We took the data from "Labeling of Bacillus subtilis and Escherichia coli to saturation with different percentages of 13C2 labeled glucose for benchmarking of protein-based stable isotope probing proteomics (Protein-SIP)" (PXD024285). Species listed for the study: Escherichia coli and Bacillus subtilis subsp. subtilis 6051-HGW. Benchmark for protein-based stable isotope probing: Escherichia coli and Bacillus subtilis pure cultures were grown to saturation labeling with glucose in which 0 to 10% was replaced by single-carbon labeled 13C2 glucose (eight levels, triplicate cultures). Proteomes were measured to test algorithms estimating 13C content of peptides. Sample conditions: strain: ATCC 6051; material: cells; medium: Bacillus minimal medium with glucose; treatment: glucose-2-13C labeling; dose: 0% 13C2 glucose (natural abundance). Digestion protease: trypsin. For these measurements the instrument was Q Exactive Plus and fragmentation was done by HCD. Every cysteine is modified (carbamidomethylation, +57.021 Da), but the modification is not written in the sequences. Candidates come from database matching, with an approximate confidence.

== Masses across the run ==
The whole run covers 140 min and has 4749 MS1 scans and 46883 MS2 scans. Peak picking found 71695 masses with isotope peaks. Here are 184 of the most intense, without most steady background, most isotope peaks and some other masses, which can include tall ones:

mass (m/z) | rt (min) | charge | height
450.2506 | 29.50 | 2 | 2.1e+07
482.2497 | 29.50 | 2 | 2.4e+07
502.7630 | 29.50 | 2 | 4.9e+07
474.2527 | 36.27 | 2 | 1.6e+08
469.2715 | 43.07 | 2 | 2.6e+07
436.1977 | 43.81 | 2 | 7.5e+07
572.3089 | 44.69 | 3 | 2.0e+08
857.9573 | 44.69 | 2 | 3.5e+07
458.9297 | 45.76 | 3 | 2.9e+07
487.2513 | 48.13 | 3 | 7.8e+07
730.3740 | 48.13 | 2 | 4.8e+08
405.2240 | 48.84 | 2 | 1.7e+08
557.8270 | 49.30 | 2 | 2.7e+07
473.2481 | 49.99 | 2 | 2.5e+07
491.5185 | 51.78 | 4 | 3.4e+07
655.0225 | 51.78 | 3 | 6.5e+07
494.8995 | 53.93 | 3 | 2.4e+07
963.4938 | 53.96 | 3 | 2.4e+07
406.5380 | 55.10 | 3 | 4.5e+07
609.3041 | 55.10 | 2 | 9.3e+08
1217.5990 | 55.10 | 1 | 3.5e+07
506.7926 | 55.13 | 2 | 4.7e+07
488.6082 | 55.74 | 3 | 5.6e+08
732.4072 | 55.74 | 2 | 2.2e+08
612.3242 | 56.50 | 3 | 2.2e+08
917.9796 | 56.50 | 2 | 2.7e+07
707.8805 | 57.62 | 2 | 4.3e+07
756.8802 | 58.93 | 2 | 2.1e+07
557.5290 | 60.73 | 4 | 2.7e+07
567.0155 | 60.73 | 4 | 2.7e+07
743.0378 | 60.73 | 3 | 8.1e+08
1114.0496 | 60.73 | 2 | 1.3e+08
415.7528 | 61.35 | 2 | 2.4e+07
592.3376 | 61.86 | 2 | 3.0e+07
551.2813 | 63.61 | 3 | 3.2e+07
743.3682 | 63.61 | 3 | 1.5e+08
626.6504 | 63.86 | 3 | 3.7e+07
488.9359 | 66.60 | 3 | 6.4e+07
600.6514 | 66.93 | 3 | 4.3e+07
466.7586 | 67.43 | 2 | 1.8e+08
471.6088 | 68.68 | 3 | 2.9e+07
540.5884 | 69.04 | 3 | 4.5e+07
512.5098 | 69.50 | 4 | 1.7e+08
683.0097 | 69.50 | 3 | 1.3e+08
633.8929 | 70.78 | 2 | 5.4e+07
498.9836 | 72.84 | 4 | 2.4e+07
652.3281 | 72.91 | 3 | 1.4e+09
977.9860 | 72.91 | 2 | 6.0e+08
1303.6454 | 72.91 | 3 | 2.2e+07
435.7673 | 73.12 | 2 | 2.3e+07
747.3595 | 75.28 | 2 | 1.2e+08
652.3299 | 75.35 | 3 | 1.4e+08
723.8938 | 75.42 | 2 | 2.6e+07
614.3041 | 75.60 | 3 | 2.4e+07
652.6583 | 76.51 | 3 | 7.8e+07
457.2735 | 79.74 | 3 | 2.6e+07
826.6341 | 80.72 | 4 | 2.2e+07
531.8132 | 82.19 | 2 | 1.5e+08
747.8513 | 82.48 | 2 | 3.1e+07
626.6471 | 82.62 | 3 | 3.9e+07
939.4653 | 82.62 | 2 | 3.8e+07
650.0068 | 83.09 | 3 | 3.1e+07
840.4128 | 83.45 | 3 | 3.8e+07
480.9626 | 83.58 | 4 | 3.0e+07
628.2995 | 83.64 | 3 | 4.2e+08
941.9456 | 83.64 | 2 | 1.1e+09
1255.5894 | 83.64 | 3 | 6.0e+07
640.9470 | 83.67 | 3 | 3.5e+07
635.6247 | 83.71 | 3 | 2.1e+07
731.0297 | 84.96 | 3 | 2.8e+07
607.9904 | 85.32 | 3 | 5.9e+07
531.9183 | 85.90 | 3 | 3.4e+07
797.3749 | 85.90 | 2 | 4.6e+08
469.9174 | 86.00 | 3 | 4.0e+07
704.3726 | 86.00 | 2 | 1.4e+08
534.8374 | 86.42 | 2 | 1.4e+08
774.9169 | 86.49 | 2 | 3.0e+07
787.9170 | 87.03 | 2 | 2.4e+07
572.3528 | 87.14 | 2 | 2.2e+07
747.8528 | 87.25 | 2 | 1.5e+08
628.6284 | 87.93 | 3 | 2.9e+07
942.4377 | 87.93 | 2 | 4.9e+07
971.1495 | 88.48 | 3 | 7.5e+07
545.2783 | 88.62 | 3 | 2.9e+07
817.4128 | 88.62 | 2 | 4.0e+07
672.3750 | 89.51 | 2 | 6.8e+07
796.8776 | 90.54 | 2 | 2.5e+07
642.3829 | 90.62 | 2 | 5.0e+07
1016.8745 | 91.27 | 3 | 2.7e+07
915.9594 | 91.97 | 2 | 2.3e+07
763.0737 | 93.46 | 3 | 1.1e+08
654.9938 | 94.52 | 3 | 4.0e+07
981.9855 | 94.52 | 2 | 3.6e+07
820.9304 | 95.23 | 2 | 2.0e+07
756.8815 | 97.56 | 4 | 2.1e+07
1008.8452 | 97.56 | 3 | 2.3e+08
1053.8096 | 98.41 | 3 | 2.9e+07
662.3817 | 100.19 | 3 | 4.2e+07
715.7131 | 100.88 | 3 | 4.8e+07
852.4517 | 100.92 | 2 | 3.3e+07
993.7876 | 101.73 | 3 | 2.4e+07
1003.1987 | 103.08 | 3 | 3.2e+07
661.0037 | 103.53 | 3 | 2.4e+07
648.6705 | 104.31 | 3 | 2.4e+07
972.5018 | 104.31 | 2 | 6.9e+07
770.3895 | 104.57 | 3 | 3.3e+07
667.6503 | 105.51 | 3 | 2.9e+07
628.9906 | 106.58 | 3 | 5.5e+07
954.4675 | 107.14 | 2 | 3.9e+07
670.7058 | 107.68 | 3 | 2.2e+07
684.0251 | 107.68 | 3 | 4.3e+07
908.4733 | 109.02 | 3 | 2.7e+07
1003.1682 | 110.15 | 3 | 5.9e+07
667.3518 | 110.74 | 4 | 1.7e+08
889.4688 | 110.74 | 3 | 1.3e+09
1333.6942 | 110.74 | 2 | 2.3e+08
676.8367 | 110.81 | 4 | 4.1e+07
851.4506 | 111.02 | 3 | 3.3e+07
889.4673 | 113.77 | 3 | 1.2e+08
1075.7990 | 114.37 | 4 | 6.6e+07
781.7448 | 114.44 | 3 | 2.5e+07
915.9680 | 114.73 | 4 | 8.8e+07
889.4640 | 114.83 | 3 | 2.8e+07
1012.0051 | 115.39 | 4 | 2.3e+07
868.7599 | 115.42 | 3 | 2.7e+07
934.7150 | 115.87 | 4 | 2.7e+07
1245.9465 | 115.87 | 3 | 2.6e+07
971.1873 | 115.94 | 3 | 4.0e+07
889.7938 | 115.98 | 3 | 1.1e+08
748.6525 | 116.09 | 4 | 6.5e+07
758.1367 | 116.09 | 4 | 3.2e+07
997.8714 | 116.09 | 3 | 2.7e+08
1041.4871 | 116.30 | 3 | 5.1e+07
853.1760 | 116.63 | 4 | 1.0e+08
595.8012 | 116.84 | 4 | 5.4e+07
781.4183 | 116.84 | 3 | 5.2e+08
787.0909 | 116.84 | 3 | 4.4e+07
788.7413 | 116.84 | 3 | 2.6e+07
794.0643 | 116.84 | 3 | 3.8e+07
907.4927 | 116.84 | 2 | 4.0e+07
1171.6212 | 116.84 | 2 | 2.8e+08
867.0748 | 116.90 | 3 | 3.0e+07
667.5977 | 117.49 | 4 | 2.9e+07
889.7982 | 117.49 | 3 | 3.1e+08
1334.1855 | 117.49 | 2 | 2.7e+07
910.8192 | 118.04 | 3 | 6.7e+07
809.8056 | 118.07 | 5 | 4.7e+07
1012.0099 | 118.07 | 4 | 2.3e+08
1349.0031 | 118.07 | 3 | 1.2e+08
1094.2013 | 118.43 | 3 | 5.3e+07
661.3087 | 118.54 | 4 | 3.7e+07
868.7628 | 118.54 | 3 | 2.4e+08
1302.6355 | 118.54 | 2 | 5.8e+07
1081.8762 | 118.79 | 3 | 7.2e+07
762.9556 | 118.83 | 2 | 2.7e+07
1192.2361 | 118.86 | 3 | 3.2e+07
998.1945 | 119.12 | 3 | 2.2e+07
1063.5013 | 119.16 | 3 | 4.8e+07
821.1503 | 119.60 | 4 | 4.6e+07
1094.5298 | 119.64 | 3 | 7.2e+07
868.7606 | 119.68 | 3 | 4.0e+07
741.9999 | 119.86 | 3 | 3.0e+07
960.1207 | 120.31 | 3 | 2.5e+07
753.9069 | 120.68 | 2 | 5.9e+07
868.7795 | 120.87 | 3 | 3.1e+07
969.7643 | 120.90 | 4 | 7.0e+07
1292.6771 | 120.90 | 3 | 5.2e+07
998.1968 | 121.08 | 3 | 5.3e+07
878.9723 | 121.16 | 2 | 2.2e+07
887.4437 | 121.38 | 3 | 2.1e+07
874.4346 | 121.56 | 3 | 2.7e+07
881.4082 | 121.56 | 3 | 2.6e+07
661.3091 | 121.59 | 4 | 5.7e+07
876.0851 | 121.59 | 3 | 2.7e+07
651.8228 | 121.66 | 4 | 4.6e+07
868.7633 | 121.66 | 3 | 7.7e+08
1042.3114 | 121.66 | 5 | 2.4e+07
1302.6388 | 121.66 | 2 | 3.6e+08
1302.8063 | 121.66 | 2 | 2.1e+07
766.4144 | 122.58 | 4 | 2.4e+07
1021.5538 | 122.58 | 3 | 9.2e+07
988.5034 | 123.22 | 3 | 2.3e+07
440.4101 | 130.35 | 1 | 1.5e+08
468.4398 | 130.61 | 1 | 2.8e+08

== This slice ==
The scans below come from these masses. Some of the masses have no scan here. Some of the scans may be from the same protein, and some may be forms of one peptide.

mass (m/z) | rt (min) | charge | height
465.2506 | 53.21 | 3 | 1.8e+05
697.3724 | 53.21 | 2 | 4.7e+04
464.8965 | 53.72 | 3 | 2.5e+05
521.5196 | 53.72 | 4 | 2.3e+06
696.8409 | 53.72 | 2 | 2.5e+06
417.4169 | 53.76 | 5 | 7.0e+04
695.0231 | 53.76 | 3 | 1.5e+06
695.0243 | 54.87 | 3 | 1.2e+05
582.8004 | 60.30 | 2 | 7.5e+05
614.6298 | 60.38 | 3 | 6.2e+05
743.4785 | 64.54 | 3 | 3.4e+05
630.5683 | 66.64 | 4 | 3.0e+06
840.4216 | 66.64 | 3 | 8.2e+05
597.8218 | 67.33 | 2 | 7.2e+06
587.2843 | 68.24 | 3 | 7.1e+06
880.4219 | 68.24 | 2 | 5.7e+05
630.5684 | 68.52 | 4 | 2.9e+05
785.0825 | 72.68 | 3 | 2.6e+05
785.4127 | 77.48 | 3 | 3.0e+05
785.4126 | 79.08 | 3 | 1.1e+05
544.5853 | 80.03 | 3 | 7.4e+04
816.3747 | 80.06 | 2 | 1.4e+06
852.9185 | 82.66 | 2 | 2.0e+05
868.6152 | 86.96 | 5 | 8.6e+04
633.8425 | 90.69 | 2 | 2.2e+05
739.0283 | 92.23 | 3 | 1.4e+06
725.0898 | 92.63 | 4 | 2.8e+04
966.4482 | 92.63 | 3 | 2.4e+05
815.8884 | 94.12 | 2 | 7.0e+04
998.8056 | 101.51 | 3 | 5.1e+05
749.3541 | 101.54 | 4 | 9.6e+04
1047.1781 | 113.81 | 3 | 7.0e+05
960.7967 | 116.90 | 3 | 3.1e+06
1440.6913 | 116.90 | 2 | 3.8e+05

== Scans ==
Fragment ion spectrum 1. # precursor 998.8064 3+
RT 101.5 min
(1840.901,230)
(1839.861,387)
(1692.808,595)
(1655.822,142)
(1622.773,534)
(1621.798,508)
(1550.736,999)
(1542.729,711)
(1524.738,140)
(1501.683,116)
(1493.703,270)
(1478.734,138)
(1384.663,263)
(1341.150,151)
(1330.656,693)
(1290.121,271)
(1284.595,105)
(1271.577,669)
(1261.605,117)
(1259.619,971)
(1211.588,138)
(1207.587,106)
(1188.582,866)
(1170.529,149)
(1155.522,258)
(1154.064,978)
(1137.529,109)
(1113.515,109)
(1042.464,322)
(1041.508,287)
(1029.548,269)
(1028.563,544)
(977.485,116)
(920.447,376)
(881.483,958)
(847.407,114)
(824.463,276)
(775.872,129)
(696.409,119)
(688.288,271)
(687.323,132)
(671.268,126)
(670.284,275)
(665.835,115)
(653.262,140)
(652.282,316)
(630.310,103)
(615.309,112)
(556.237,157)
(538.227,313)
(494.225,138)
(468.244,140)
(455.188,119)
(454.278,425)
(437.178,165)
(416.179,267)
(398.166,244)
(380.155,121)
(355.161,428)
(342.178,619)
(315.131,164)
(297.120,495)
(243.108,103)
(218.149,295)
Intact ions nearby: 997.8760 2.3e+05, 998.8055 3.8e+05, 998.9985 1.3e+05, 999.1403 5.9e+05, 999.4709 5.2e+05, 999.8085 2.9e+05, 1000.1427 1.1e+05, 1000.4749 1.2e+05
Candidate: EGQTGTNPEQLFAAGYAACFGGALEHVAK
ID confidence: 99%
From: Organic hydroperoxide resistance protein OhrB (ohrB, P80242)
Peaks accounted for: {"y2+ +AK": 218.149, "y4+ +HV": 454.278, "y6+ +LE": 696.409, "y8+ +GA": 824.463, "y9+ +G": 881.483, "y10+ +F": 1028.563, "y11+ +C": 1188.582, "y12+ +A": 1259.619, "y12++": 630.310, "y13+ +A": 1330.656, "y13++": 665.835, "y14+ +Y": 1493.703, "y15+ +G": 1550.736, "y15++": 775.872, "y16+ +A": 1621.798, "y17+ +A": 1692.808, "y18+ +F": 1839.861, "y18++": 920.447, "y22++": 1154.064, "y24++ +TN": 1261.605, "y25++ +G": 1290.121, "b3+ +EGQ": 315.131, "b4+ +T": 416.179, "b7+ +GTN": 688.288, "b10+ +PEQ": 1042.464, "b11+ +L": 1155.522, "b15+": 1501.683, "b3-H2O+": 297.120, "b4-H2O+": 398.166, "b5-H2O+": 455.188, "b6-H2O+": 556.237, "b7-H2O+": 670.284, "b7-NH3+": 671.268, "b11-H2O+": 1137.529, "b12-H2O+": 1284.595, "int(PEQ)": 355.161, "int(PEQL)": 468.244, "int(PEQLF)": 615.309}
Apparently also in the isolation window: VNQIGTLTETFDAIEM(ox)AK/2 at m/z 999.00, with b3+ 342.178, y4+ 494.225, y10+ 1170.529, y11+ 1271.577, y12+ 1384.663, y14+ 1542.729, y15+ 1655.822

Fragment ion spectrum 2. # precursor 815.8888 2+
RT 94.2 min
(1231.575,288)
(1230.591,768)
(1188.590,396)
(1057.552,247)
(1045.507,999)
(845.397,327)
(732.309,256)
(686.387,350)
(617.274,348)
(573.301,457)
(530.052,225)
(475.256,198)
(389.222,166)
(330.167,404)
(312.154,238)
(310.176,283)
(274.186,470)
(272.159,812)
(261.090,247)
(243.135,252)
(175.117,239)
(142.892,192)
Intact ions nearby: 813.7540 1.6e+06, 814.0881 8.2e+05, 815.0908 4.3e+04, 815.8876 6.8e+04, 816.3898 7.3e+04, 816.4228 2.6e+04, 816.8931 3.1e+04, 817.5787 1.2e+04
Candidate: TGLEGQSLLDCFYK
ID confidence: 99%
From: Uncharacterized ABC transporter ATP-binding protein YthP (ythP, O34977)
Peaks accounted for: {"y2+ +YK": 310.176, "y4+ +CF": 617.274, "y5+ +D": 732.309, "y6+ +L": 845.397, "y8+ +SL": 1045.507, "y10+ +GQ": 1230.591, "b3+ +TGL": 272.159, "int(LE)": 243.135}

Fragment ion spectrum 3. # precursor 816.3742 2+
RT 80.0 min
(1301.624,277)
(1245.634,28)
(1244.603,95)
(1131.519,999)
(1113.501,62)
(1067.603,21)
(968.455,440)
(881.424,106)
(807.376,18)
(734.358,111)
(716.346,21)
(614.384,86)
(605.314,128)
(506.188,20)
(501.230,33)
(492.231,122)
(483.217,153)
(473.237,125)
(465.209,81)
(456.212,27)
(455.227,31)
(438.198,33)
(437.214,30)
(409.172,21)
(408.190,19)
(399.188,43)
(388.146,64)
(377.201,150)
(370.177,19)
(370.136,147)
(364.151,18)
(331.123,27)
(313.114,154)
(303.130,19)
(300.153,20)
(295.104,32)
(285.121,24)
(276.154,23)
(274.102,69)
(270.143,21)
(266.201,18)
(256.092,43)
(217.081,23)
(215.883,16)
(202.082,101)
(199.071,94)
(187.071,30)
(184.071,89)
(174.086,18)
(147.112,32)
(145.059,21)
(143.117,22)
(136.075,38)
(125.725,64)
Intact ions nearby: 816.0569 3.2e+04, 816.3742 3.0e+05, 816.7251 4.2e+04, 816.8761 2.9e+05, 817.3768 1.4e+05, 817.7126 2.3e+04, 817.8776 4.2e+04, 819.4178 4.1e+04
Candidate: GGSEGIYSFELDTEK
ID confidence: 99%
From: 6-phosphogluconolactonase (pgl, O34499)
Peaks accounted for: {"y1+ +K": 147.112, "y2+ +E": 276.154, "y3+ +T": 377.201, "y4+ +D": 492.231, "y5+ +L": 605.314, "y6+ +E": 734.358, "y7+ +F": 881.424, "y8+ +S": 968.455, "y9+ +Y": 1131.519, "y10+ +I": 1244.603, "y11+ +G": 1301.624, "b3+ +GGS": 202.082, "b4+ +E": 331.123, "b5+ +G": 388.146, "b6+ +I": 501.230, "y6-H2O+": 716.346, "y9-H2O+": 1113.501, "b3-H2O+": 184.071, "b4-H2O+": 313.114, "b5-H2O+": 370.136, "b6-H2O+": 483.217, "a3+": 174.086, "a4+": 303.130, "a6+": 473.237, "precursor-H2O++": 807.376, "int(EG)": 187.071, "int(SE-H2O)": 199.071, "int(SE)": 217.081, "int(GSE-H2O)": 256.092, "int(GSE)": 274.102, "int(EGI)": 300.153, "int(SFE)": 364.151, "Y immonium": 136.075}

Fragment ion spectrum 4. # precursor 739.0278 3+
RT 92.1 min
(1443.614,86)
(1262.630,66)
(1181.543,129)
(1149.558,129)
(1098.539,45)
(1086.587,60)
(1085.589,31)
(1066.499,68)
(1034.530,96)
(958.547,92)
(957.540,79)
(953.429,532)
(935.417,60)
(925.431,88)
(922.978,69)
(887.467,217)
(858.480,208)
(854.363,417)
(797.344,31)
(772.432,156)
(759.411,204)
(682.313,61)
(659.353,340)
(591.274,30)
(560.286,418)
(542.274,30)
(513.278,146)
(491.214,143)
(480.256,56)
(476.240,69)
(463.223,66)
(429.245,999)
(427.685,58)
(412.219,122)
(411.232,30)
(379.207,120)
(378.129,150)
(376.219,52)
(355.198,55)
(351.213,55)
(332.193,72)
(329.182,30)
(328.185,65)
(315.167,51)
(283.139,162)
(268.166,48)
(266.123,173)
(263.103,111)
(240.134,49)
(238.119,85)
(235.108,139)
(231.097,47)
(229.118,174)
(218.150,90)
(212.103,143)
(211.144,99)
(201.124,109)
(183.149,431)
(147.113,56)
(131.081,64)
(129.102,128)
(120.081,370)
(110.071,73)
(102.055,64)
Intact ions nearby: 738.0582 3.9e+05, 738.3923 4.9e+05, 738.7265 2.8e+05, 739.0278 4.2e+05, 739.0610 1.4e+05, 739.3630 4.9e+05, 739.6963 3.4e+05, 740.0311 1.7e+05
Candidate: AGHITSDDGVLDFDIVMPNAK
ID confidence: 99%
From: Organic hydroperoxide resistance protein OhrB (ohrB, P80242)
Peaks accounted for: {"y1+ +K": 147.113, "y2+ +A": 218.150, "y3+ +N": 332.193, "y4+ +P": 429.245, "y5+ +M": 560.286, "y6+ +V": 659.353, "y7+ +I": 772.432, "y8+ +D": 887.467, "y9+ +F": 1034.530, "y10+ +D": 1149.558, "y11+ +L": 1262.630, "b3+ +AGH": 266.123, "b4+ +I": 379.207, "b5+ +T": 480.256, "b7+ +SD": 682.313, "b8+ +D": 797.344, "b9+ +G": 854.363, "b9++": 427.685, "b10+ +V": 953.429, "b12+ +LD": 1181.543, "b12++": 591.274, "y1-H2O+": 129.102, "y2-NH3+": 201.124, "y3-NH3+": 315.167, "y4-H2O+": 411.232, "y4-NH3+": 412.219, "b10-H2O+": 935.417, "a4+": 351.213, "a10+": 925.431, "int(PN)": 212.103, "int(LD)": 229.118, "int(DF-CO)": 235.108, "int(DF)": 263.103, "int(PNA)": 283.139, "int(VLD)": 328.185, "int(DFD)": 378.129, "int(LDFD)": 491.214, "H immonium": 110.071, "F immonium": 120.081}
Apparently also in the isolation window: GTPIGSLAAETEQVVVFHAGTK/3 at m/z 738.06, with y4+ 376.219, y5+ 513.278, y7+ 759.411, y8+ 858.480

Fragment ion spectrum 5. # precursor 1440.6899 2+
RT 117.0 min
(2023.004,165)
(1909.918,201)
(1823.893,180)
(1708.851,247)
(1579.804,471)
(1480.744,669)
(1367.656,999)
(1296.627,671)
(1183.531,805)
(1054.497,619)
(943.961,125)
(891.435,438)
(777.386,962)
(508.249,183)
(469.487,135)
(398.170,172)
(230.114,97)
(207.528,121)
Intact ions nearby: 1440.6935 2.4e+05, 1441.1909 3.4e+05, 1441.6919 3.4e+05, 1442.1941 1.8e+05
Candidate: YAYVMTELSNEVIALEYNPTAGEFR
ID confidence: 99%
From: 6-phosphogluconolactonase (pgl, O34499)
Peaks accounted for: {"y4+": 508.249, "y7+ +PTA": 777.386, "y8+ +N": 891.435, "y9+ +Y": 1054.497, "y10+ +E": 1183.531, "y11+ +L": 1296.627, "y12+ +A": 1367.656, "y13+ +I": 1480.744, "y14+ +V": 1579.804, "y15+ +E": 1708.851, "y17+ +SN": 1909.918, "y18+ +L": 2023.004, "b3+ +YAY": 398.170, "int(TAG)": 230.114}

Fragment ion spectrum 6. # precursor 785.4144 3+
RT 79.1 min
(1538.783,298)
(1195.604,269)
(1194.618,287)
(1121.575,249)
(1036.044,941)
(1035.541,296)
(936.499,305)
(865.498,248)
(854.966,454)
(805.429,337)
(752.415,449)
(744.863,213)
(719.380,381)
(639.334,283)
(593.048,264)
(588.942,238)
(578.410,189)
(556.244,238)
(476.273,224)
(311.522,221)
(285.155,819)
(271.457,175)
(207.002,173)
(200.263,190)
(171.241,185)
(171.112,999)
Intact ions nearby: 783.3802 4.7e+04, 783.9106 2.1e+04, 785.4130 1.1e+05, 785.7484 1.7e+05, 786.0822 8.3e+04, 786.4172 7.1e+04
Candidate: LGNPTYVATNKN(deam)NTILYSIEK
ID confidence: 35%
Competing matches: LGNPTYVATN(deam)KNNTILYSIEK, 35%; LGNPTYVATNKNN(deam)TILYSIEK, 25%
Same sequence; the site is what is uncertain.
From: 6-phosphogluconolactonase (pgl, O34499)
Peaks accounted for under the best match: {"y4+": 476.273, "y5+ +Y": 639.334, "y6+ +L": 752.415, "y7+ +I": 865.498, "y10+ +N(deam)NT": 1195.604, "y12++ +NK": 719.380, "y13+ +T": 1538.783, "y14++ +A": 805.429, "y15++ +V": 854.966, "y16++ +Y": 936.499, "y18++ +PT": 1035.541, "b2+ +LG": 171.112, "b3+ +N": 285.155}

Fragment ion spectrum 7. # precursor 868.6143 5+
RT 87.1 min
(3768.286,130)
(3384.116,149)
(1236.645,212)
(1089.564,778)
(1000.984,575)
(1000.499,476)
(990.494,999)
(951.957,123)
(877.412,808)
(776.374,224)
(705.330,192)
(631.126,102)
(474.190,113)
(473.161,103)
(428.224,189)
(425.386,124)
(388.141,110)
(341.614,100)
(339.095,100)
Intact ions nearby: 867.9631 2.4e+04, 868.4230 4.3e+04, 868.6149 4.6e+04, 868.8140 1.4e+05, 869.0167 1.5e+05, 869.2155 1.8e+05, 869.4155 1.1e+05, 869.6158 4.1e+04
Candidate: NSGELTFLNHQLIDGPSPCHVSVDDQNQFVLTANYHSGK
ID confidence: 60%
From: 6-phosphogluconolactonase (pgl, O34499), if the peptide is right
Peaks accounted for: {"y4+": 428.224, "y6+ +NY": 705.330, "y7+ +A": 776.374, "y8+ +T": 877.412, "y9+ +L": 990.494, "y10+ +V": 1089.564, "y11+ +F": 1236.645, "b4+": 388.141, "b18-H2O++": 951.957, "int(DDQN)": 473.161}

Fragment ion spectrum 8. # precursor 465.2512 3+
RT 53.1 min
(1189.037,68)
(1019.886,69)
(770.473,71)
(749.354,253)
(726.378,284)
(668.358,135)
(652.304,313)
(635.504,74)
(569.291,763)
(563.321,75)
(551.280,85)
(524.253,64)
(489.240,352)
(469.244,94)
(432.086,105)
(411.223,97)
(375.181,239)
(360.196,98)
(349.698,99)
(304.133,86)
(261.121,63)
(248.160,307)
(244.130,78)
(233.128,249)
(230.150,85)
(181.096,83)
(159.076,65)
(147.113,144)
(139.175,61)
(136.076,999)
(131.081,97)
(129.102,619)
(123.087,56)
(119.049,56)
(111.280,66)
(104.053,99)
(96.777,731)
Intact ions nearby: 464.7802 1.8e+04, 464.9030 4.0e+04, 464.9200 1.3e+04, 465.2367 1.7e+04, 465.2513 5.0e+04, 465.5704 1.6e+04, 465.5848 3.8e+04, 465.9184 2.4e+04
Candidate: TKYIGYVGTYTK
ID confidence: 99%
From: 6-phosphogluconolactonase (pgl, O34499)
Peaks accounted for: {"y1+ +K": 147.113, "y2+ +T": 248.160, "y3+ +Y": 411.223, "y5+ +GT": 569.291, "y6+ +V": 668.358, "b2+ +TK": 230.150, "b5+ +YIG": 563.321, "b6+ +Y": 726.378, "y1-H2O+": 129.102, "y5-H2O+": 551.280, "int(GT-CO)": 131.081, "int(GT)": 159.076, "Y immonium": 136.076}

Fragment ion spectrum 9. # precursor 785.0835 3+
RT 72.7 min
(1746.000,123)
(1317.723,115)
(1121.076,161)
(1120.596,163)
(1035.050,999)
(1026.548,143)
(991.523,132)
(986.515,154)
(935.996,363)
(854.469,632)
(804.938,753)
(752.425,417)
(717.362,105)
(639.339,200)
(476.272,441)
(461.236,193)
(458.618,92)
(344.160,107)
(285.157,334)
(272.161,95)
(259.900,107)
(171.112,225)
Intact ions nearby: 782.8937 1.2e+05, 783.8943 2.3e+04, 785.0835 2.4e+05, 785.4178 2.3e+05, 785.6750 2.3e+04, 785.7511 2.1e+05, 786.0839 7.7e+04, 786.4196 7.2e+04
Candidate: LGNPTYVATNKNNTILYSIEK
ID confidence: 99%
From: 6-phosphogluconolactonase (pgl, O34499)
Peaks accounted for: {"y4+": 476.272, "y5+ +Y": 639.339, "y6+ +L": 752.425, "y14++": 804.938, "y15++ +V": 854.469, "y16++ +Y": 935.996, "y17++ +T": 986.515, "y18++ +P": 1035.050, "y20++ +GN": 1120.596, "b2+ +LG": 171.112, "b3+ +N": 285.157, "y18-NH3++": 1026.548, "int(VAT)": 272.161}

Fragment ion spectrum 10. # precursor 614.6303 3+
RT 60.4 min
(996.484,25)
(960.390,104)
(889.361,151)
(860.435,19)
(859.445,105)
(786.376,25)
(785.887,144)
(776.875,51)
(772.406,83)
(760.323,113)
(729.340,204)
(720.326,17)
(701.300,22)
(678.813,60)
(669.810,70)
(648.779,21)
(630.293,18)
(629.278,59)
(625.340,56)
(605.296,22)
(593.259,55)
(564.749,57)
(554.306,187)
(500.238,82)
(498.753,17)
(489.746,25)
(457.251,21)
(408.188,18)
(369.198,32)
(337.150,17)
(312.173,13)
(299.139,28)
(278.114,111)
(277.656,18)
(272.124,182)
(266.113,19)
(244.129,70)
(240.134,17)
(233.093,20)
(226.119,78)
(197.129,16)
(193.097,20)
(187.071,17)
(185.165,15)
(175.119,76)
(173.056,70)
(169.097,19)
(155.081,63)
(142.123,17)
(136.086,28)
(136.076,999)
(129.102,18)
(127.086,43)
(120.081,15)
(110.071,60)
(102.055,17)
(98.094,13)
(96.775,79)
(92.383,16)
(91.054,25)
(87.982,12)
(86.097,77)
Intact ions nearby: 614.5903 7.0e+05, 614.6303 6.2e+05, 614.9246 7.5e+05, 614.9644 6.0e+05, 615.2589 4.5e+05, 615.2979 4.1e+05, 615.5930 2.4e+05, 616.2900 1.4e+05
Candidate: DGVLTESGSHSFAPGAGPR
ID confidence: 99%
From: 6-phosphogluconolactonase (pgl, O34499)
Peaks accounted for: {"y1+ +R": 175.119, "y5+": 457.251, "y6+ +P": 554.306, "y6++": 277.656, "y7+ +A": 625.340, "y8+ +F": 772.406, "y9+ +S": 859.445, "y10++ +H": 498.753, "y14++": 678.813, "y15++ +T": 729.340, "y16++ +L": 785.887, "b2+ +DG": 173.056, "b3+ +V": 272.124, "y10-H2O++": 489.746, "y13-H2O++": 605.296, "y14-H2O++": 669.810, "y15-H2O++": 720.326, "y16-H2O++": 776.875, "a3+": 244.129, "int(APG)": 226.119, "L/I immonium": 86.097, "E immonium": 102.055, "H immonium": 110.071, "F immonium": 120.081}
Apparently also in the isolation window: GGYYSEGPAAEMEMGHR/3 at m/z 614.59, with b3+ 278.114, y3+ 369.198, y4+ 500.238, y5+ 629.278, y6+ 760.323, y7+ 889.361

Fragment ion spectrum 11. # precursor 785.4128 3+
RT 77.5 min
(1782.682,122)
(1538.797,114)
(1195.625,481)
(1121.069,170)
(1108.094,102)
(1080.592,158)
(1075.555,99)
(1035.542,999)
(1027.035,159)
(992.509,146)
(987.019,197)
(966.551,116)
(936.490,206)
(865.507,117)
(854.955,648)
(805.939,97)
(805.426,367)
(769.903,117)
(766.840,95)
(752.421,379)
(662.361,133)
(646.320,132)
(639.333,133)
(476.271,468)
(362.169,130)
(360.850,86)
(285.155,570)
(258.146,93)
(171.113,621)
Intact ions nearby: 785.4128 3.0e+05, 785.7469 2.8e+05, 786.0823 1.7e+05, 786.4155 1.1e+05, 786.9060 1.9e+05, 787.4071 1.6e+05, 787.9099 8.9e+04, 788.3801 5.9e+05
Relative to scan 9, the neutral mass is about 0.99 Da heavier. The peaks in common include that scan's b2+, b3+, y4+, y5+ and y6+. Moved by the same mass, divided by the ion's charge: scan 9's y14++ to 805.426, y15++ to 854.955, y16++ to 936.490, y17++ to 987.019, y18++ to 1035.542.
Candidate: LGNPTYVATNKN(deam)NTILYSIEK
ID confidence: 90%
Competing matches: LGNPTYVATNKNN(deam)TILYSIEK, 5%
Same sequence; the site is what is uncertain.
From: 6-phosphogluconolactonase (pgl, O34499)
Peaks accounted for under the best match: {"y4+": 476.271, "y5+ +Y": 639.333, "y6+ +L": 752.421, "y7+ +I": 865.507, "y8+ +T": 966.551, "y9+ +N": 1080.592, "y10+ +N(deam)": 1195.625, "y11++ +K": 662.361, "y13+ +TN": 1538.797, "y13++": 769.903, "y14++ +A": 805.426, "y15++ +V": 854.955, "y16++ +Y": 936.490, "y17++ +T": 987.019, "y18++ +P": 1035.542, "y20++ +GN": 1121.069, "b2+ +LG": 171.113, "b3+ +N": 285.155, "b6+ +PTY": 646.320, "y2-H2O+": 258.146, "y18-NH3++": 1027.035, "int(PTY)": 362.169}

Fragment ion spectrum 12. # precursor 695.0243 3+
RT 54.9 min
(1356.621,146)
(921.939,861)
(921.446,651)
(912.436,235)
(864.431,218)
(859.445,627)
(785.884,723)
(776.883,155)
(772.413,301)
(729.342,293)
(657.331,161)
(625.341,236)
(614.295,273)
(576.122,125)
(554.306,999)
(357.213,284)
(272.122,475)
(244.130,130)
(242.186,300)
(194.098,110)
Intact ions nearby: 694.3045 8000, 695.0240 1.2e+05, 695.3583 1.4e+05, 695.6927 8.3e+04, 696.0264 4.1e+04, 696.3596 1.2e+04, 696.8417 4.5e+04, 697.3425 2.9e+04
Relative to scan 10, this peptide measures about 241.18 Da heavier. Recurring here: that scan's y6+, y7+, y8+, y9+, y15++ and y16++.
Candidate: LKDGVLTESGSHSFAPGAGPR
ID confidence: 99%
From: 6-phosphogluconolactonase (pgl, O34499)
Peaks accounted for: {"y6+": 554.306, "y7+ +A": 625.341, "y8+ +F": 772.413, "y9+ +S": 859.445, "y13++": 614.295, "y14+ +E": 1356.621, "y15++ +T": 729.342, "y16++ +L": 785.884, "y19++ +DGV": 921.446, "y20+++ +K": 657.331, "b2+ +LK": 242.186, "b3+ +D": 357.213, "y16-H2O++": 776.883, "y19-H2O++": 912.436, "int(KD)": 244.130, "int(DGV)": 272.122, "y19++ isotope": 921.939}

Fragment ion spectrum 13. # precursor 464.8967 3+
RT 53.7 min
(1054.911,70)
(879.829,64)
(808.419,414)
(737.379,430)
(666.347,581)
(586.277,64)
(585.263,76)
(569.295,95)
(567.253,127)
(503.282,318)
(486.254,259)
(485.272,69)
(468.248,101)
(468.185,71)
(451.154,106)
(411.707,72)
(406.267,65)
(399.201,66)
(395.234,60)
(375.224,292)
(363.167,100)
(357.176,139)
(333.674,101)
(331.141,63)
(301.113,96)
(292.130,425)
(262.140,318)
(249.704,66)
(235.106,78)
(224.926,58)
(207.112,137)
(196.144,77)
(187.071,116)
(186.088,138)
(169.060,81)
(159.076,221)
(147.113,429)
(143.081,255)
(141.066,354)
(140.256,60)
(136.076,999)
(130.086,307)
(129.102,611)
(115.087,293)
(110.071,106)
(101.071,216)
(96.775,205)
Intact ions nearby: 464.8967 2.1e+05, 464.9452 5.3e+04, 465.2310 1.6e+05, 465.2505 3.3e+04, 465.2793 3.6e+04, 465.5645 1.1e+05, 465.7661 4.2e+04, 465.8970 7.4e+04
Candidate: ADGQGGVAAYQIDK
ID confidence: 99%
From: 6-phosphogluconolactonase (pgl, O34499)
Peaks accounted for: {"y1+ +K": 147.113, "y2+ +D": 262.140, "y3+ +I": 375.224, "y4+ +Q": 503.282, "y5+ +Y": 666.347, "y5++": 333.674, "y6+ +A": 737.379, "y7+ +A": 808.419, "b2+ +AD": 187.071, "b7+": 585.263, "y1-H2O+": 129.102, "y1-NH3+": 130.086, "y4-H2O+": 485.272, "y4-NH3+": 486.254, "b2-H2O+": 169.060, "b6-H2O+": 468.185, "b7-H2O+": 567.253, "a2+": 159.076, "int(AA-CO)": 115.087, "int(AA)": 143.081, "int(GQ)": 186.088, "int(AY-CO)": 207.112, "int(AY)": 235.106, "int(YQ)": 292.130, "int(DGQ)": 301.113, "int(QID)": 357.176, "int(AYQ)": 363.167, "Q immonium": 101.071, "Y immonium": 136.076}

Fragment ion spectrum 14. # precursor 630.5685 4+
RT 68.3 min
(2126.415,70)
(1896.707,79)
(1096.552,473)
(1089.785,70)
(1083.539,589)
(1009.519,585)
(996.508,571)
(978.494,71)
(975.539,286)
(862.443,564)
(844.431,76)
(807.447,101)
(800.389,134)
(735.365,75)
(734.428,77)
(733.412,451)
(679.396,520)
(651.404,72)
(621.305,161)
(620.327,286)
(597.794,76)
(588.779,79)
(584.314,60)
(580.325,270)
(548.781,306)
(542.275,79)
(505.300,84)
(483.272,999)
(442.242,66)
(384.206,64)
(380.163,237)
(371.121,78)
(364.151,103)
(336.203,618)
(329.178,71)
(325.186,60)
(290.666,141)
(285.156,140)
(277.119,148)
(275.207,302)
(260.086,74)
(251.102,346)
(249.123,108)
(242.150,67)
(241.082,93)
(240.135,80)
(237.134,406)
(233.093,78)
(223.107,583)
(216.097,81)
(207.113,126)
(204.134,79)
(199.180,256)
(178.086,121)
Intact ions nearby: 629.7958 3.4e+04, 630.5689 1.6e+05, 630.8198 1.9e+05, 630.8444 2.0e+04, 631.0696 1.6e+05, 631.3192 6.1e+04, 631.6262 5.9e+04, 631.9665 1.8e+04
Candidate: VHVFPVQEDGSLQSPVSEAAHTGK
ID confidence: 99%
From: 6-phosphogluconolactonase (pgl, O34499)
Peaks accounted for: {"y2+ +GK": 204.134, "y4+ +HT": 442.242, "y6+ +AA": 584.314, "y8+ +SE": 800.389, "y10+ +PV": 996.508, "y11+ +S": 1083.539, "y11++": 542.275, "b2+ +VH": 237.134, "b3+ +V": 336.203, "b4+ +F": 483.272, "b5+ +P": 580.325, "b5++": 290.666, "b6+ +V": 679.396, "b7+ +Q": 807.447, "y10-H2O+": 978.494, "y12-NH3++": 597.794, "int(QS)": 216.097, "int(LQ)": 242.150, "int(DGS)": 260.086, "int(PVQ)": 325.186, "int(HVF)": 384.206}

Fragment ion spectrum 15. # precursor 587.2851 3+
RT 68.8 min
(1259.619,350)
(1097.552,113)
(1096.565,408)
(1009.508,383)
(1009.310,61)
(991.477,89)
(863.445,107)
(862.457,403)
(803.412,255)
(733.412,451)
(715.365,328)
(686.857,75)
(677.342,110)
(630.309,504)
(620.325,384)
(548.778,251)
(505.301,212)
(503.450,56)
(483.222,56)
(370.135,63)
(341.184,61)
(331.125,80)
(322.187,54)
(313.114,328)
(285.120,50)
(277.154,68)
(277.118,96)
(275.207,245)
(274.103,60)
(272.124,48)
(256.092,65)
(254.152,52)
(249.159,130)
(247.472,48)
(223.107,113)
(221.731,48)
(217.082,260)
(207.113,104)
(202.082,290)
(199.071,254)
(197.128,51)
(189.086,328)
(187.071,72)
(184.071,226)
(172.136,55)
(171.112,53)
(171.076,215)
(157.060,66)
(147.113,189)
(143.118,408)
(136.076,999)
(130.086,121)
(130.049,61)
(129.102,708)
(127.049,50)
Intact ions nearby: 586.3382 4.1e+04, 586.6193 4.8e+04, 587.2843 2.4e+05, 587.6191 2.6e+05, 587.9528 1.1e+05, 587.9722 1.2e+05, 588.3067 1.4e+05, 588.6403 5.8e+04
Compared with scan 3, the neutral mass is about 128.10 Da heavier. Shared peaks include that scan's b3+, b4+ and y1+. Shifted by that mass: scan 3's y3+ to 505.301 (y4+ here), y4+ to 620.325 (y5+ here), y5+ to 733.412 (y6+ here), y6+ to 862.457 (y7+ here), y7+ to 1009.508 (y8+ here).
Candidate: GGSEGIYSFELDTEKK
ID confidence: 99%
From: 6-phosphogluconolactonase (pgl, O34499)
Peaks accounted for: {"y1+ +K": 147.113, "y2+ +K": 275.207, "y4+ +TE": 505.301, "y5+ +D": 620.325, "y6+ +L": 733.412, "y7+ +E": 862.457, "y8+ +F": 1009.508, "y9+ +S": 1096.565, "y9++": 548.778, "y10+ +Y": 1259.619, "y10++": 630.309, "y11++ +I": 686.857, "y12++ +G": 715.365, "b3+ +GGS": 202.082, "b4+ +E": 331.125, "y1-H2O+": 129.102, "y1-NH3+": 130.086, "b3-H2O+": 184.071, "b4-H2O+": 313.114, "b5-H2O+": 370.135, "b6-H2O+": 483.222, "int(GI-CO)": 143.118, "int(GI)": 171.112, "int(EG)": 187.071, "int(SE-CO)": 189.086, "int(SE-H2O)": 199.071, "int(SE)": 217.082, "int(IY-CO)": 249.159, "int(GSE-H2O)": 256.092, "int(GSE)": 274.103, "int(FE)": 277.118, "int(IY)": 277.154, "Y immonium": 136.076}

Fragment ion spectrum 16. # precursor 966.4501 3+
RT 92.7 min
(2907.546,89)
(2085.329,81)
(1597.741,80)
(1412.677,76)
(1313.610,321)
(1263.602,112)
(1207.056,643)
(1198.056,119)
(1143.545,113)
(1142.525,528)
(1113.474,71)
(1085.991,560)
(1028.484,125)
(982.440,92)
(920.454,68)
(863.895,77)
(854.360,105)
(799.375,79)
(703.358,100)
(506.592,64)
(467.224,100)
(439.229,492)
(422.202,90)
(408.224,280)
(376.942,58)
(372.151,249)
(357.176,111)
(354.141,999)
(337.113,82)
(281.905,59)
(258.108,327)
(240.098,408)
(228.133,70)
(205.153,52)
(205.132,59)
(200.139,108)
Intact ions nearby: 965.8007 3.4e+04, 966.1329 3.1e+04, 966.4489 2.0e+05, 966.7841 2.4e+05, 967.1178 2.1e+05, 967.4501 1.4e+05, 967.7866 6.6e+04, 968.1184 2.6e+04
Candidate: EQNIEIDSEIEGQVSLMKDESDGGFK
ID confidence: 99%
From: Organic hydroperoxide resistance protein OhrB (ohrB, P80242)
Peaks accounted for: {"y4+": 408.224, "y8+": 854.360, "y9+ +K": 982.440, "y10+ +M": 1113.474, "y12+ +SL": 1313.610, "y13+ +V": 1412.677, "y15+ +GQ": 1597.741, "y15++": 799.375, "y16++ +E": 863.895, "y17++ +I": 920.454, "y19++ +SE": 1028.484, "y20++ +D": 1085.991, "y21++ +I": 1142.525, "y22++ +E": 1207.056, "y23++ +I": 1263.602, "b2+ +EQ": 258.108, "b3+ +N": 372.151, "y22-H2O++": 1198.056, "b2-H2O+": 240.098, "b3-H2O+": 354.141, "b4-H2O+": 467.224, "int(NI-CO)": 200.139, "int(NI)": 228.133, "int(NIE)": 357.176}

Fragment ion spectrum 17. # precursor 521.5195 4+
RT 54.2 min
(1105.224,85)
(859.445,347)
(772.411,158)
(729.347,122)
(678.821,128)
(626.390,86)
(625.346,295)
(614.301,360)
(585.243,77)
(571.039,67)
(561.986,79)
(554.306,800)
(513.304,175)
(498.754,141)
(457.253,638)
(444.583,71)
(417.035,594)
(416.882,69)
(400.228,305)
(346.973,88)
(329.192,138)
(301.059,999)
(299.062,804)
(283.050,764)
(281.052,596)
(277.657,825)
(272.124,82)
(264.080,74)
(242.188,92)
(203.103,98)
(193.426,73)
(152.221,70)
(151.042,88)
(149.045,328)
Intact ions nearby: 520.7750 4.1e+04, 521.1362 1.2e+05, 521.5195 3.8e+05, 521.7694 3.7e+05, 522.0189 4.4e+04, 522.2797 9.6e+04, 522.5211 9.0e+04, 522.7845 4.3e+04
Same neutral mass as scan 12, at another charge. Recurring here: scan 12's b2+, y6+, y7+, y8+, y9+, y13++ and y15++.
Candidate: LKDGVLTESGSHSFAPGAGPR
ID confidence: 99%
From: 6-phosphogluconolactonase (pgl, O34499)
Peaks accounted for: {"y3+ +GPR": 329.192, "y4+ +A": 400.228, "y5+ +G": 457.253, "y6+ +P": 554.306, "y6++": 277.657, "y7+ +A": 625.346, "y8+ +F": 772.411, "y9+ +S": 859.445, "y10++ +H": 498.754, "y13++ +SGS": 614.301, "y14++ +E": 678.821, "y15++ +T": 729.347, "b2+ +LK": 242.188, "b5+ +DGV": 513.304, "b6+ +L": 626.390, "int(DGV)": 272.124}

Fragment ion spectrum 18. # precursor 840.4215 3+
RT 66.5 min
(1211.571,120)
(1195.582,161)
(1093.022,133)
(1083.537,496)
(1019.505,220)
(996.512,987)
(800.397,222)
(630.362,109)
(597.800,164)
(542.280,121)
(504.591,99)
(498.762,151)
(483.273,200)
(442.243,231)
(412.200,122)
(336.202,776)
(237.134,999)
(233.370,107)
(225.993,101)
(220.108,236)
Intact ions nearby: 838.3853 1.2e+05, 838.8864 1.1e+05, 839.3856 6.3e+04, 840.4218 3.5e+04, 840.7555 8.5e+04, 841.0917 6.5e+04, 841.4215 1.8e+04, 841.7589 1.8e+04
Same neutral mass as scan 14, in a different charge state, but 2 min earlier. Recurring here: that scan's b2+, b3+, b4+, y4+, y8+, y10+, y11+ and y11++.
Candidate: VHVFPVQEDGSLQSPVSEAAHTGK
ID confidence: 90%
From: 6-phosphogluconolactonase (pgl, O34499)
Peaks accounted for: {"y4+": 442.243, "y8+": 800.397, "y10+ +PV": 996.512, "y10++": 498.762, "y11+ +S": 1083.537, "y11++": 542.280, "b2+ +VH": 237.134, "b3+ +V": 336.202, "b4+ +F": 483.273, "b11+": 1195.582, "y12-NH3++": 597.800}

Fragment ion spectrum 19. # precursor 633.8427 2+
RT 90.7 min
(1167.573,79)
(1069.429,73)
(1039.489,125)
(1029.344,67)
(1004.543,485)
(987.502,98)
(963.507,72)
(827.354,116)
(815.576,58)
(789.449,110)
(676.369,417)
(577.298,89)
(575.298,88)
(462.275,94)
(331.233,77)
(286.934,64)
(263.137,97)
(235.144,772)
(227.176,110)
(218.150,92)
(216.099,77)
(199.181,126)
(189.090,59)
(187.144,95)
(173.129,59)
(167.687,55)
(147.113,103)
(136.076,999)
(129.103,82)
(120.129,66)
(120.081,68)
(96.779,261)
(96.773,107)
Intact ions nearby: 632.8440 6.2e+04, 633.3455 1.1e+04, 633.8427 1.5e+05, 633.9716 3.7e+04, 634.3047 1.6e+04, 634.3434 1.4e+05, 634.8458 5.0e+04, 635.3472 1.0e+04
Candidate: VYTNLVDMLAK
ID confidence: 99%
From: RNA polymerase sigma-B factor (sigB, P06574)
Peaks accounted for: {"y1+ +K": 147.113, "y2+ +A": 218.150, "y3+ +L": 331.233, "y4+ +M": 462.275, "y5+ +D": 577.298, "y6+ +V": 676.369, "y7+ +L": 789.449, "y9+ +TN": 1004.543, "b2+ +VY": 263.137, "y1-H2O+": 129.103, "y10-H2O++": 575.298, "a2+": 235.144, "int(TN)": 216.099, "Y immonium": 136.076}

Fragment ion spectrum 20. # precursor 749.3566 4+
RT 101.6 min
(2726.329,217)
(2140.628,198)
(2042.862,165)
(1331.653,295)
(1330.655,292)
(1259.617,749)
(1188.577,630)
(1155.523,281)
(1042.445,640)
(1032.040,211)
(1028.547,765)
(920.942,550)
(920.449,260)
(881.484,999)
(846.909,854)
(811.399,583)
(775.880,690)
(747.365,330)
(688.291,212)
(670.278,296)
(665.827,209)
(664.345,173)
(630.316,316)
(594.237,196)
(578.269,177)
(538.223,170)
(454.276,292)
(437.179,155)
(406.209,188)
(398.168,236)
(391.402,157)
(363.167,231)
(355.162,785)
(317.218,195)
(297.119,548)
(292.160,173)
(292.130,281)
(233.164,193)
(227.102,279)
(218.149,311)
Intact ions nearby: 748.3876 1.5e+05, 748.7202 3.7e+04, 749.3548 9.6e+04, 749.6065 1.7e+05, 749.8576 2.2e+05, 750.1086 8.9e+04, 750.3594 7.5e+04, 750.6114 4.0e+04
Same neutral mass as scan 1, in a different charge state and at about the same time. The peaks in common include scan 1's y10+, y11+, y12+, y12++, y13+, y13++, y15++ and y18++.
Candidate: EGQTGTNPEQLFAAGYAACFGGALEHVAK
ID confidence: 99%
From: Organic hydroperoxide resistance protein OhrB (ohrB, P80242)
Peaks accounted for: {"y2+ +AK": 218.149, "y3+ +V": 317.218, "y4+ +H": 454.276, "y5++ +E": 292.160, "y9+": 881.484, "y10+ +F": 1028.547, "y11+ +C": 1188.577, "y12+ +A": 1259.617, "y12++": 630.316, "y13+ +A": 1330.655, "y13++": 665.827, "y14++ +Y": 747.365, "y15++ +G": 775.880, "y16++ +A": 811.399, "y17++ +A": 846.909, "y18++ +F": 920.449, "b7+": 688.291, "b10+ +PEQ": 1042.445, "b11+ +L": 1155.523, "y26-H2O++": 1331.653, "b3-H2O+": 297.119, "b4-H2O+": 398.168, "b7-H2O+": 670.278, "int(PE)": 227.102, "int(AGY)": 292.130, "int(PEQ)": 355.162, "int(AAGY)": 363.167}

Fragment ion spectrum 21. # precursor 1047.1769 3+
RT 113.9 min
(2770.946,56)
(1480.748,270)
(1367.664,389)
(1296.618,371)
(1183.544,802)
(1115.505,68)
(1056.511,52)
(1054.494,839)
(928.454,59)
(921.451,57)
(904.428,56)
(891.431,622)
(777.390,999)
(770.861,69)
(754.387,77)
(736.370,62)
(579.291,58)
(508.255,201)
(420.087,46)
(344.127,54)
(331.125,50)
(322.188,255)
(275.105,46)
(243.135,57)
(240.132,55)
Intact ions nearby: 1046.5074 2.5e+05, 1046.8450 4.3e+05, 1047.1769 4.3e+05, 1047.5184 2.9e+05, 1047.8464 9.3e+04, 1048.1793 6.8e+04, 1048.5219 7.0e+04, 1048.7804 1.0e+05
Candidate: EKYAYVMTELSNEVIALEYNPTAGEFR via the M+2 peak
ID confidence: 90%
From: 6-phosphogluconolactonase (pgl, O34499)
Peaks accounted for: {"y2+ +FR": 322.188, "y4+ +GE": 508.255, "y5+ +A": 579.291, "y7+ +PT": 777.390, "y8+ +N": 891.431, "y9+ +Y": 1054.494, "y10+ +E": 1183.544, "y11+ +L": 1296.618, "y12+ +A": 1367.664, "y13+ +I": 1480.748, "b6+": 754.387, "b9+ +MTE": 1115.505, "b16++": 921.451, "b2-H2O+": 240.132, "b6-H2O+": 736.370, "b13-H2O++": 770.861, "int(EL)": 243.135, "int(SNE)": 331.125}

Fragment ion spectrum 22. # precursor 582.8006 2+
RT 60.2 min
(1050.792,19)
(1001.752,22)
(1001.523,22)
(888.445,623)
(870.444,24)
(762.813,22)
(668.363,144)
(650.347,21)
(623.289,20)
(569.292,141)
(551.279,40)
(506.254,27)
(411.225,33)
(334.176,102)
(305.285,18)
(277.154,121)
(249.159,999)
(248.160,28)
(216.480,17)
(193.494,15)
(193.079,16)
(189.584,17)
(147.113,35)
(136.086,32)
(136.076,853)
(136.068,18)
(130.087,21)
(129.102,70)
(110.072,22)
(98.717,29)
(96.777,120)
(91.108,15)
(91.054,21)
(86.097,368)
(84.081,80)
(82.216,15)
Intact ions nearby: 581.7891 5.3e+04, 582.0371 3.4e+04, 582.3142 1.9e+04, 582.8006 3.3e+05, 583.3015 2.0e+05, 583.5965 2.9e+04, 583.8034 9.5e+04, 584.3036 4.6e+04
Relative to scan 8, this peptide measures about 229.15 Da lighter. The peaks in common include scan 8's y1+, y2+, y3+, y5+ and y6+. Moved by the same mass: that scan's b5+ to 334.176 (b3+ here).
Candidate: YIGYVGTYTK
ID confidence: 99%
From: 6-phosphogluconolactonase (pgl, O34499)
Peaks accounted for: {"y1+ +K": 147.113, "y2+ +T": 248.160, "y3+ +Y": 411.225, "y5+ +GT": 569.292, "y6+ +V": 668.363, "y8+ +GY": 888.445, "y9+ +I": 1001.523, "b2+ +YI": 277.154, "b3+ +G": 334.176, "y1-H2O+": 129.102, "y1-NH3+": 130.087, "y5-H2O+": 551.279, "y6-H2O+": 650.347, "y8-H2O+": 870.444, "a2+": 249.159, "K-NH3 immonium": 84.081, "L/I immonium": 86.097, "Y immonium": 136.076}

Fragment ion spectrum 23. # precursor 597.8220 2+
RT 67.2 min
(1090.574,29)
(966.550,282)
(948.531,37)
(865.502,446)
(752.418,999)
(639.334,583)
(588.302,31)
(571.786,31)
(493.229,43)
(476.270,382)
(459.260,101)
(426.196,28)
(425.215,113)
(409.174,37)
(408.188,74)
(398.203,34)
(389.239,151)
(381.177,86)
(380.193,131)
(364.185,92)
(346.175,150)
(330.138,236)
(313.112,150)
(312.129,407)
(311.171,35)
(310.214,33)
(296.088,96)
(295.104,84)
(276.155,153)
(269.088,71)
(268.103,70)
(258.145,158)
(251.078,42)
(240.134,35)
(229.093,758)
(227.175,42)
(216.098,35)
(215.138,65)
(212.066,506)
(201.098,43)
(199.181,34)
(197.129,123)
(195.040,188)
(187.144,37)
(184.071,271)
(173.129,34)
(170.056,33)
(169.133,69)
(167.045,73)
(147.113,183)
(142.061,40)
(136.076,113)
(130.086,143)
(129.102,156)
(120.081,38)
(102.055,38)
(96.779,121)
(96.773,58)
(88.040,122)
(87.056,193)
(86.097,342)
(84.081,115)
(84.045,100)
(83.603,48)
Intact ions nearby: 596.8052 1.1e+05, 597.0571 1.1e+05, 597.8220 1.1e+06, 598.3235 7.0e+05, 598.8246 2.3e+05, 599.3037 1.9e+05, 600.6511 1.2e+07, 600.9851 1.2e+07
Relative to scan 9, the neutral mass is about 1158.60 Da lighter. Shared peaks include scan 9's y4+, y5+ and y6+.
Candidate: NNTILYSIEK
ID confidence: 99%
From: 6-phosphogluconolactonase (pgl, O34499)
Peaks accounted for: {"y1+ +K": 147.113, "y2+ +E": 276.155, "y3+ +I": 389.239, "y4+ +S": 476.270, "y5+ +Y": 639.334, "y6+ +L": 752.418, "y7+ +I": 865.502, "y8+ +T": 966.550, "b2+ +NN": 229.093, "b3+ +T": 330.138, "y1-H2O+": 129.102, "y1-NH3+": 130.086, "y2-H2O+": 258.145, "y8-H2O+": 948.531, "b2-NH3+": 212.066, "b3-H2O+": 312.129, "b3-NH3+": 313.112, "b4-H2O+": 425.215, "b4-NH3+": 426.196, "a1+": 87.056, "a2+": 201.098, "int(TI-CO)": 187.144, "int(TI-H2O)": 197.129, "int(IL-CO)": 199.181, "int(TI)": 215.138, "int(NT)": 216.098, "int(IL)": 227.175, "int(LYS-H2O)": 346.175, "int(LYS)": 364.185, "int(YSIE)": 493.229, "E-H2O immonium": 84.045, "K-NH3 immonium": 84.081, "L/I immonium": 86.097, "E immonium": 102.055, "Y immonium": 136.076}

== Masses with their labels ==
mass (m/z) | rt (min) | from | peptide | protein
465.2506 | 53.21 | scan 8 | TKYIGYVGTYTK | pgl
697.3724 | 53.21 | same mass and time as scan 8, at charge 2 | TKYIGYVGTYTK | pgl
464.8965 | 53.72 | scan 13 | ADGQGGVAAYQIDK | pgl
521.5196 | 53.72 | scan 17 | LKDGVLTESGSHSFAPGAGPR | pgl
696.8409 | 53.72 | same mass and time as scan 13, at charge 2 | ADGQGGVAAYQIDK | pgl
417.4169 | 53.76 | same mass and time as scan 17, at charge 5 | LKDGVLTESGSHSFAPGAGPR | pgl
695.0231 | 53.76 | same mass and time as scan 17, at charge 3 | LKDGVLTESGSHSFAPGAGPR | pgl
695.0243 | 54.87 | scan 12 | LKDGVLTESGSHSFAPGAGPR | pgl
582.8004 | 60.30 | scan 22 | YIGYVGTYTK | pgl
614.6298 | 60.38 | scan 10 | DGVLTESGSHSFAPGAGPR | pgl
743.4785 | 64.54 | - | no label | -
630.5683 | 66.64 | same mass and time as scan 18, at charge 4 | VHVFPVQEDGSLQSPVSEAAHTGK | pgl
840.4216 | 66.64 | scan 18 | VHVFPVQEDGSLQSPVSEAAHTGK | pgl
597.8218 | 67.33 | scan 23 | NNTILYSIEK | pgl
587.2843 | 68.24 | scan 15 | GGSEGIYSFELDTEKK | pgl
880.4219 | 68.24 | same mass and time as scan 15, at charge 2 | GGSEGIYSFELDTEKK | pgl
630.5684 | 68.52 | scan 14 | VHVFPVQEDGSLQSPVSEAAHTGK | pgl
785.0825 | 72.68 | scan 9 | LGNPTYVATNKNNTILYSIEK | pgl
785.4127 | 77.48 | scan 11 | LGNPTYVATNKN(deam)NTILYSIEK (site uncertain) | pgl
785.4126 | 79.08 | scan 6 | LGNPTYVATNKN(deam)NTILYSIEK (site uncertain) | pgl
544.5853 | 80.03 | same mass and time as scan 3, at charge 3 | GGSEGIYSFELDTEK | pgl
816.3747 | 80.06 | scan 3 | GGSEGIYSFELDTEK | pgl
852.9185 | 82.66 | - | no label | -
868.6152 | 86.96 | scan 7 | NSGELTFLNHQLIDGPSPCHVSVDDQNQFVLTANYHSGK (uncertain) | pgl, if the peptide is right
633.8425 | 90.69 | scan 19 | VYTNLVDMLAK | sigB
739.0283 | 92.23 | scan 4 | AGHITSDDGVLDFDIVMPNAK | ohrB
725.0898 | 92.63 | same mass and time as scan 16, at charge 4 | EQNIEIDSEIEGQVSLMKDESDGGFK | ohrB
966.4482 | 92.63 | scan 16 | EQNIEIDSEIEGQVSLMKDESDGGFK | ohrB
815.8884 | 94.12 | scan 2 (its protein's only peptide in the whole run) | TGLEGQSLLDCFYK | ythP (rests on one peptide)
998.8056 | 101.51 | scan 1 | EGQTGTNPEQLFAAGYAACFGGALEHVAK | ohrB
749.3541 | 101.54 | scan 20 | EGQTGTNPEQLFAAGYAACFGGALEHVAK | ohrB
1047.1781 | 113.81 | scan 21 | EKYAYVMTELSNEVIALEYNPTAGEFR via the M+2 peak | pgl
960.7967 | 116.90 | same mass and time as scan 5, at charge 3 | YAYVMTELSNEVIALEYNPTAGEFR | pgl
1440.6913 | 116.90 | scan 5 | YAYVMTELSNEVIALEYNPTAGEFR | pgl

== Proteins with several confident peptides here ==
- Scans 1, 4, 16 and 20: 3 peptides of Organic hydroperoxide resistance protein OhrB (ohrB, P80242). These scans cover residues 15-35 and 37-91 of its 136 residues.
- Scans 3, 5, 6, 8, 9, 10, 11, 12, 13, 14, 15, 17, 18, 21, 22 and 23: 12 peptides of 6-phosphogluconolactonase (pgl, O34499). These scans cover residues 2-29, 40-74, 114-137, 175-195 and 203-229 of its 349 residues. Scan 7 may belong here too.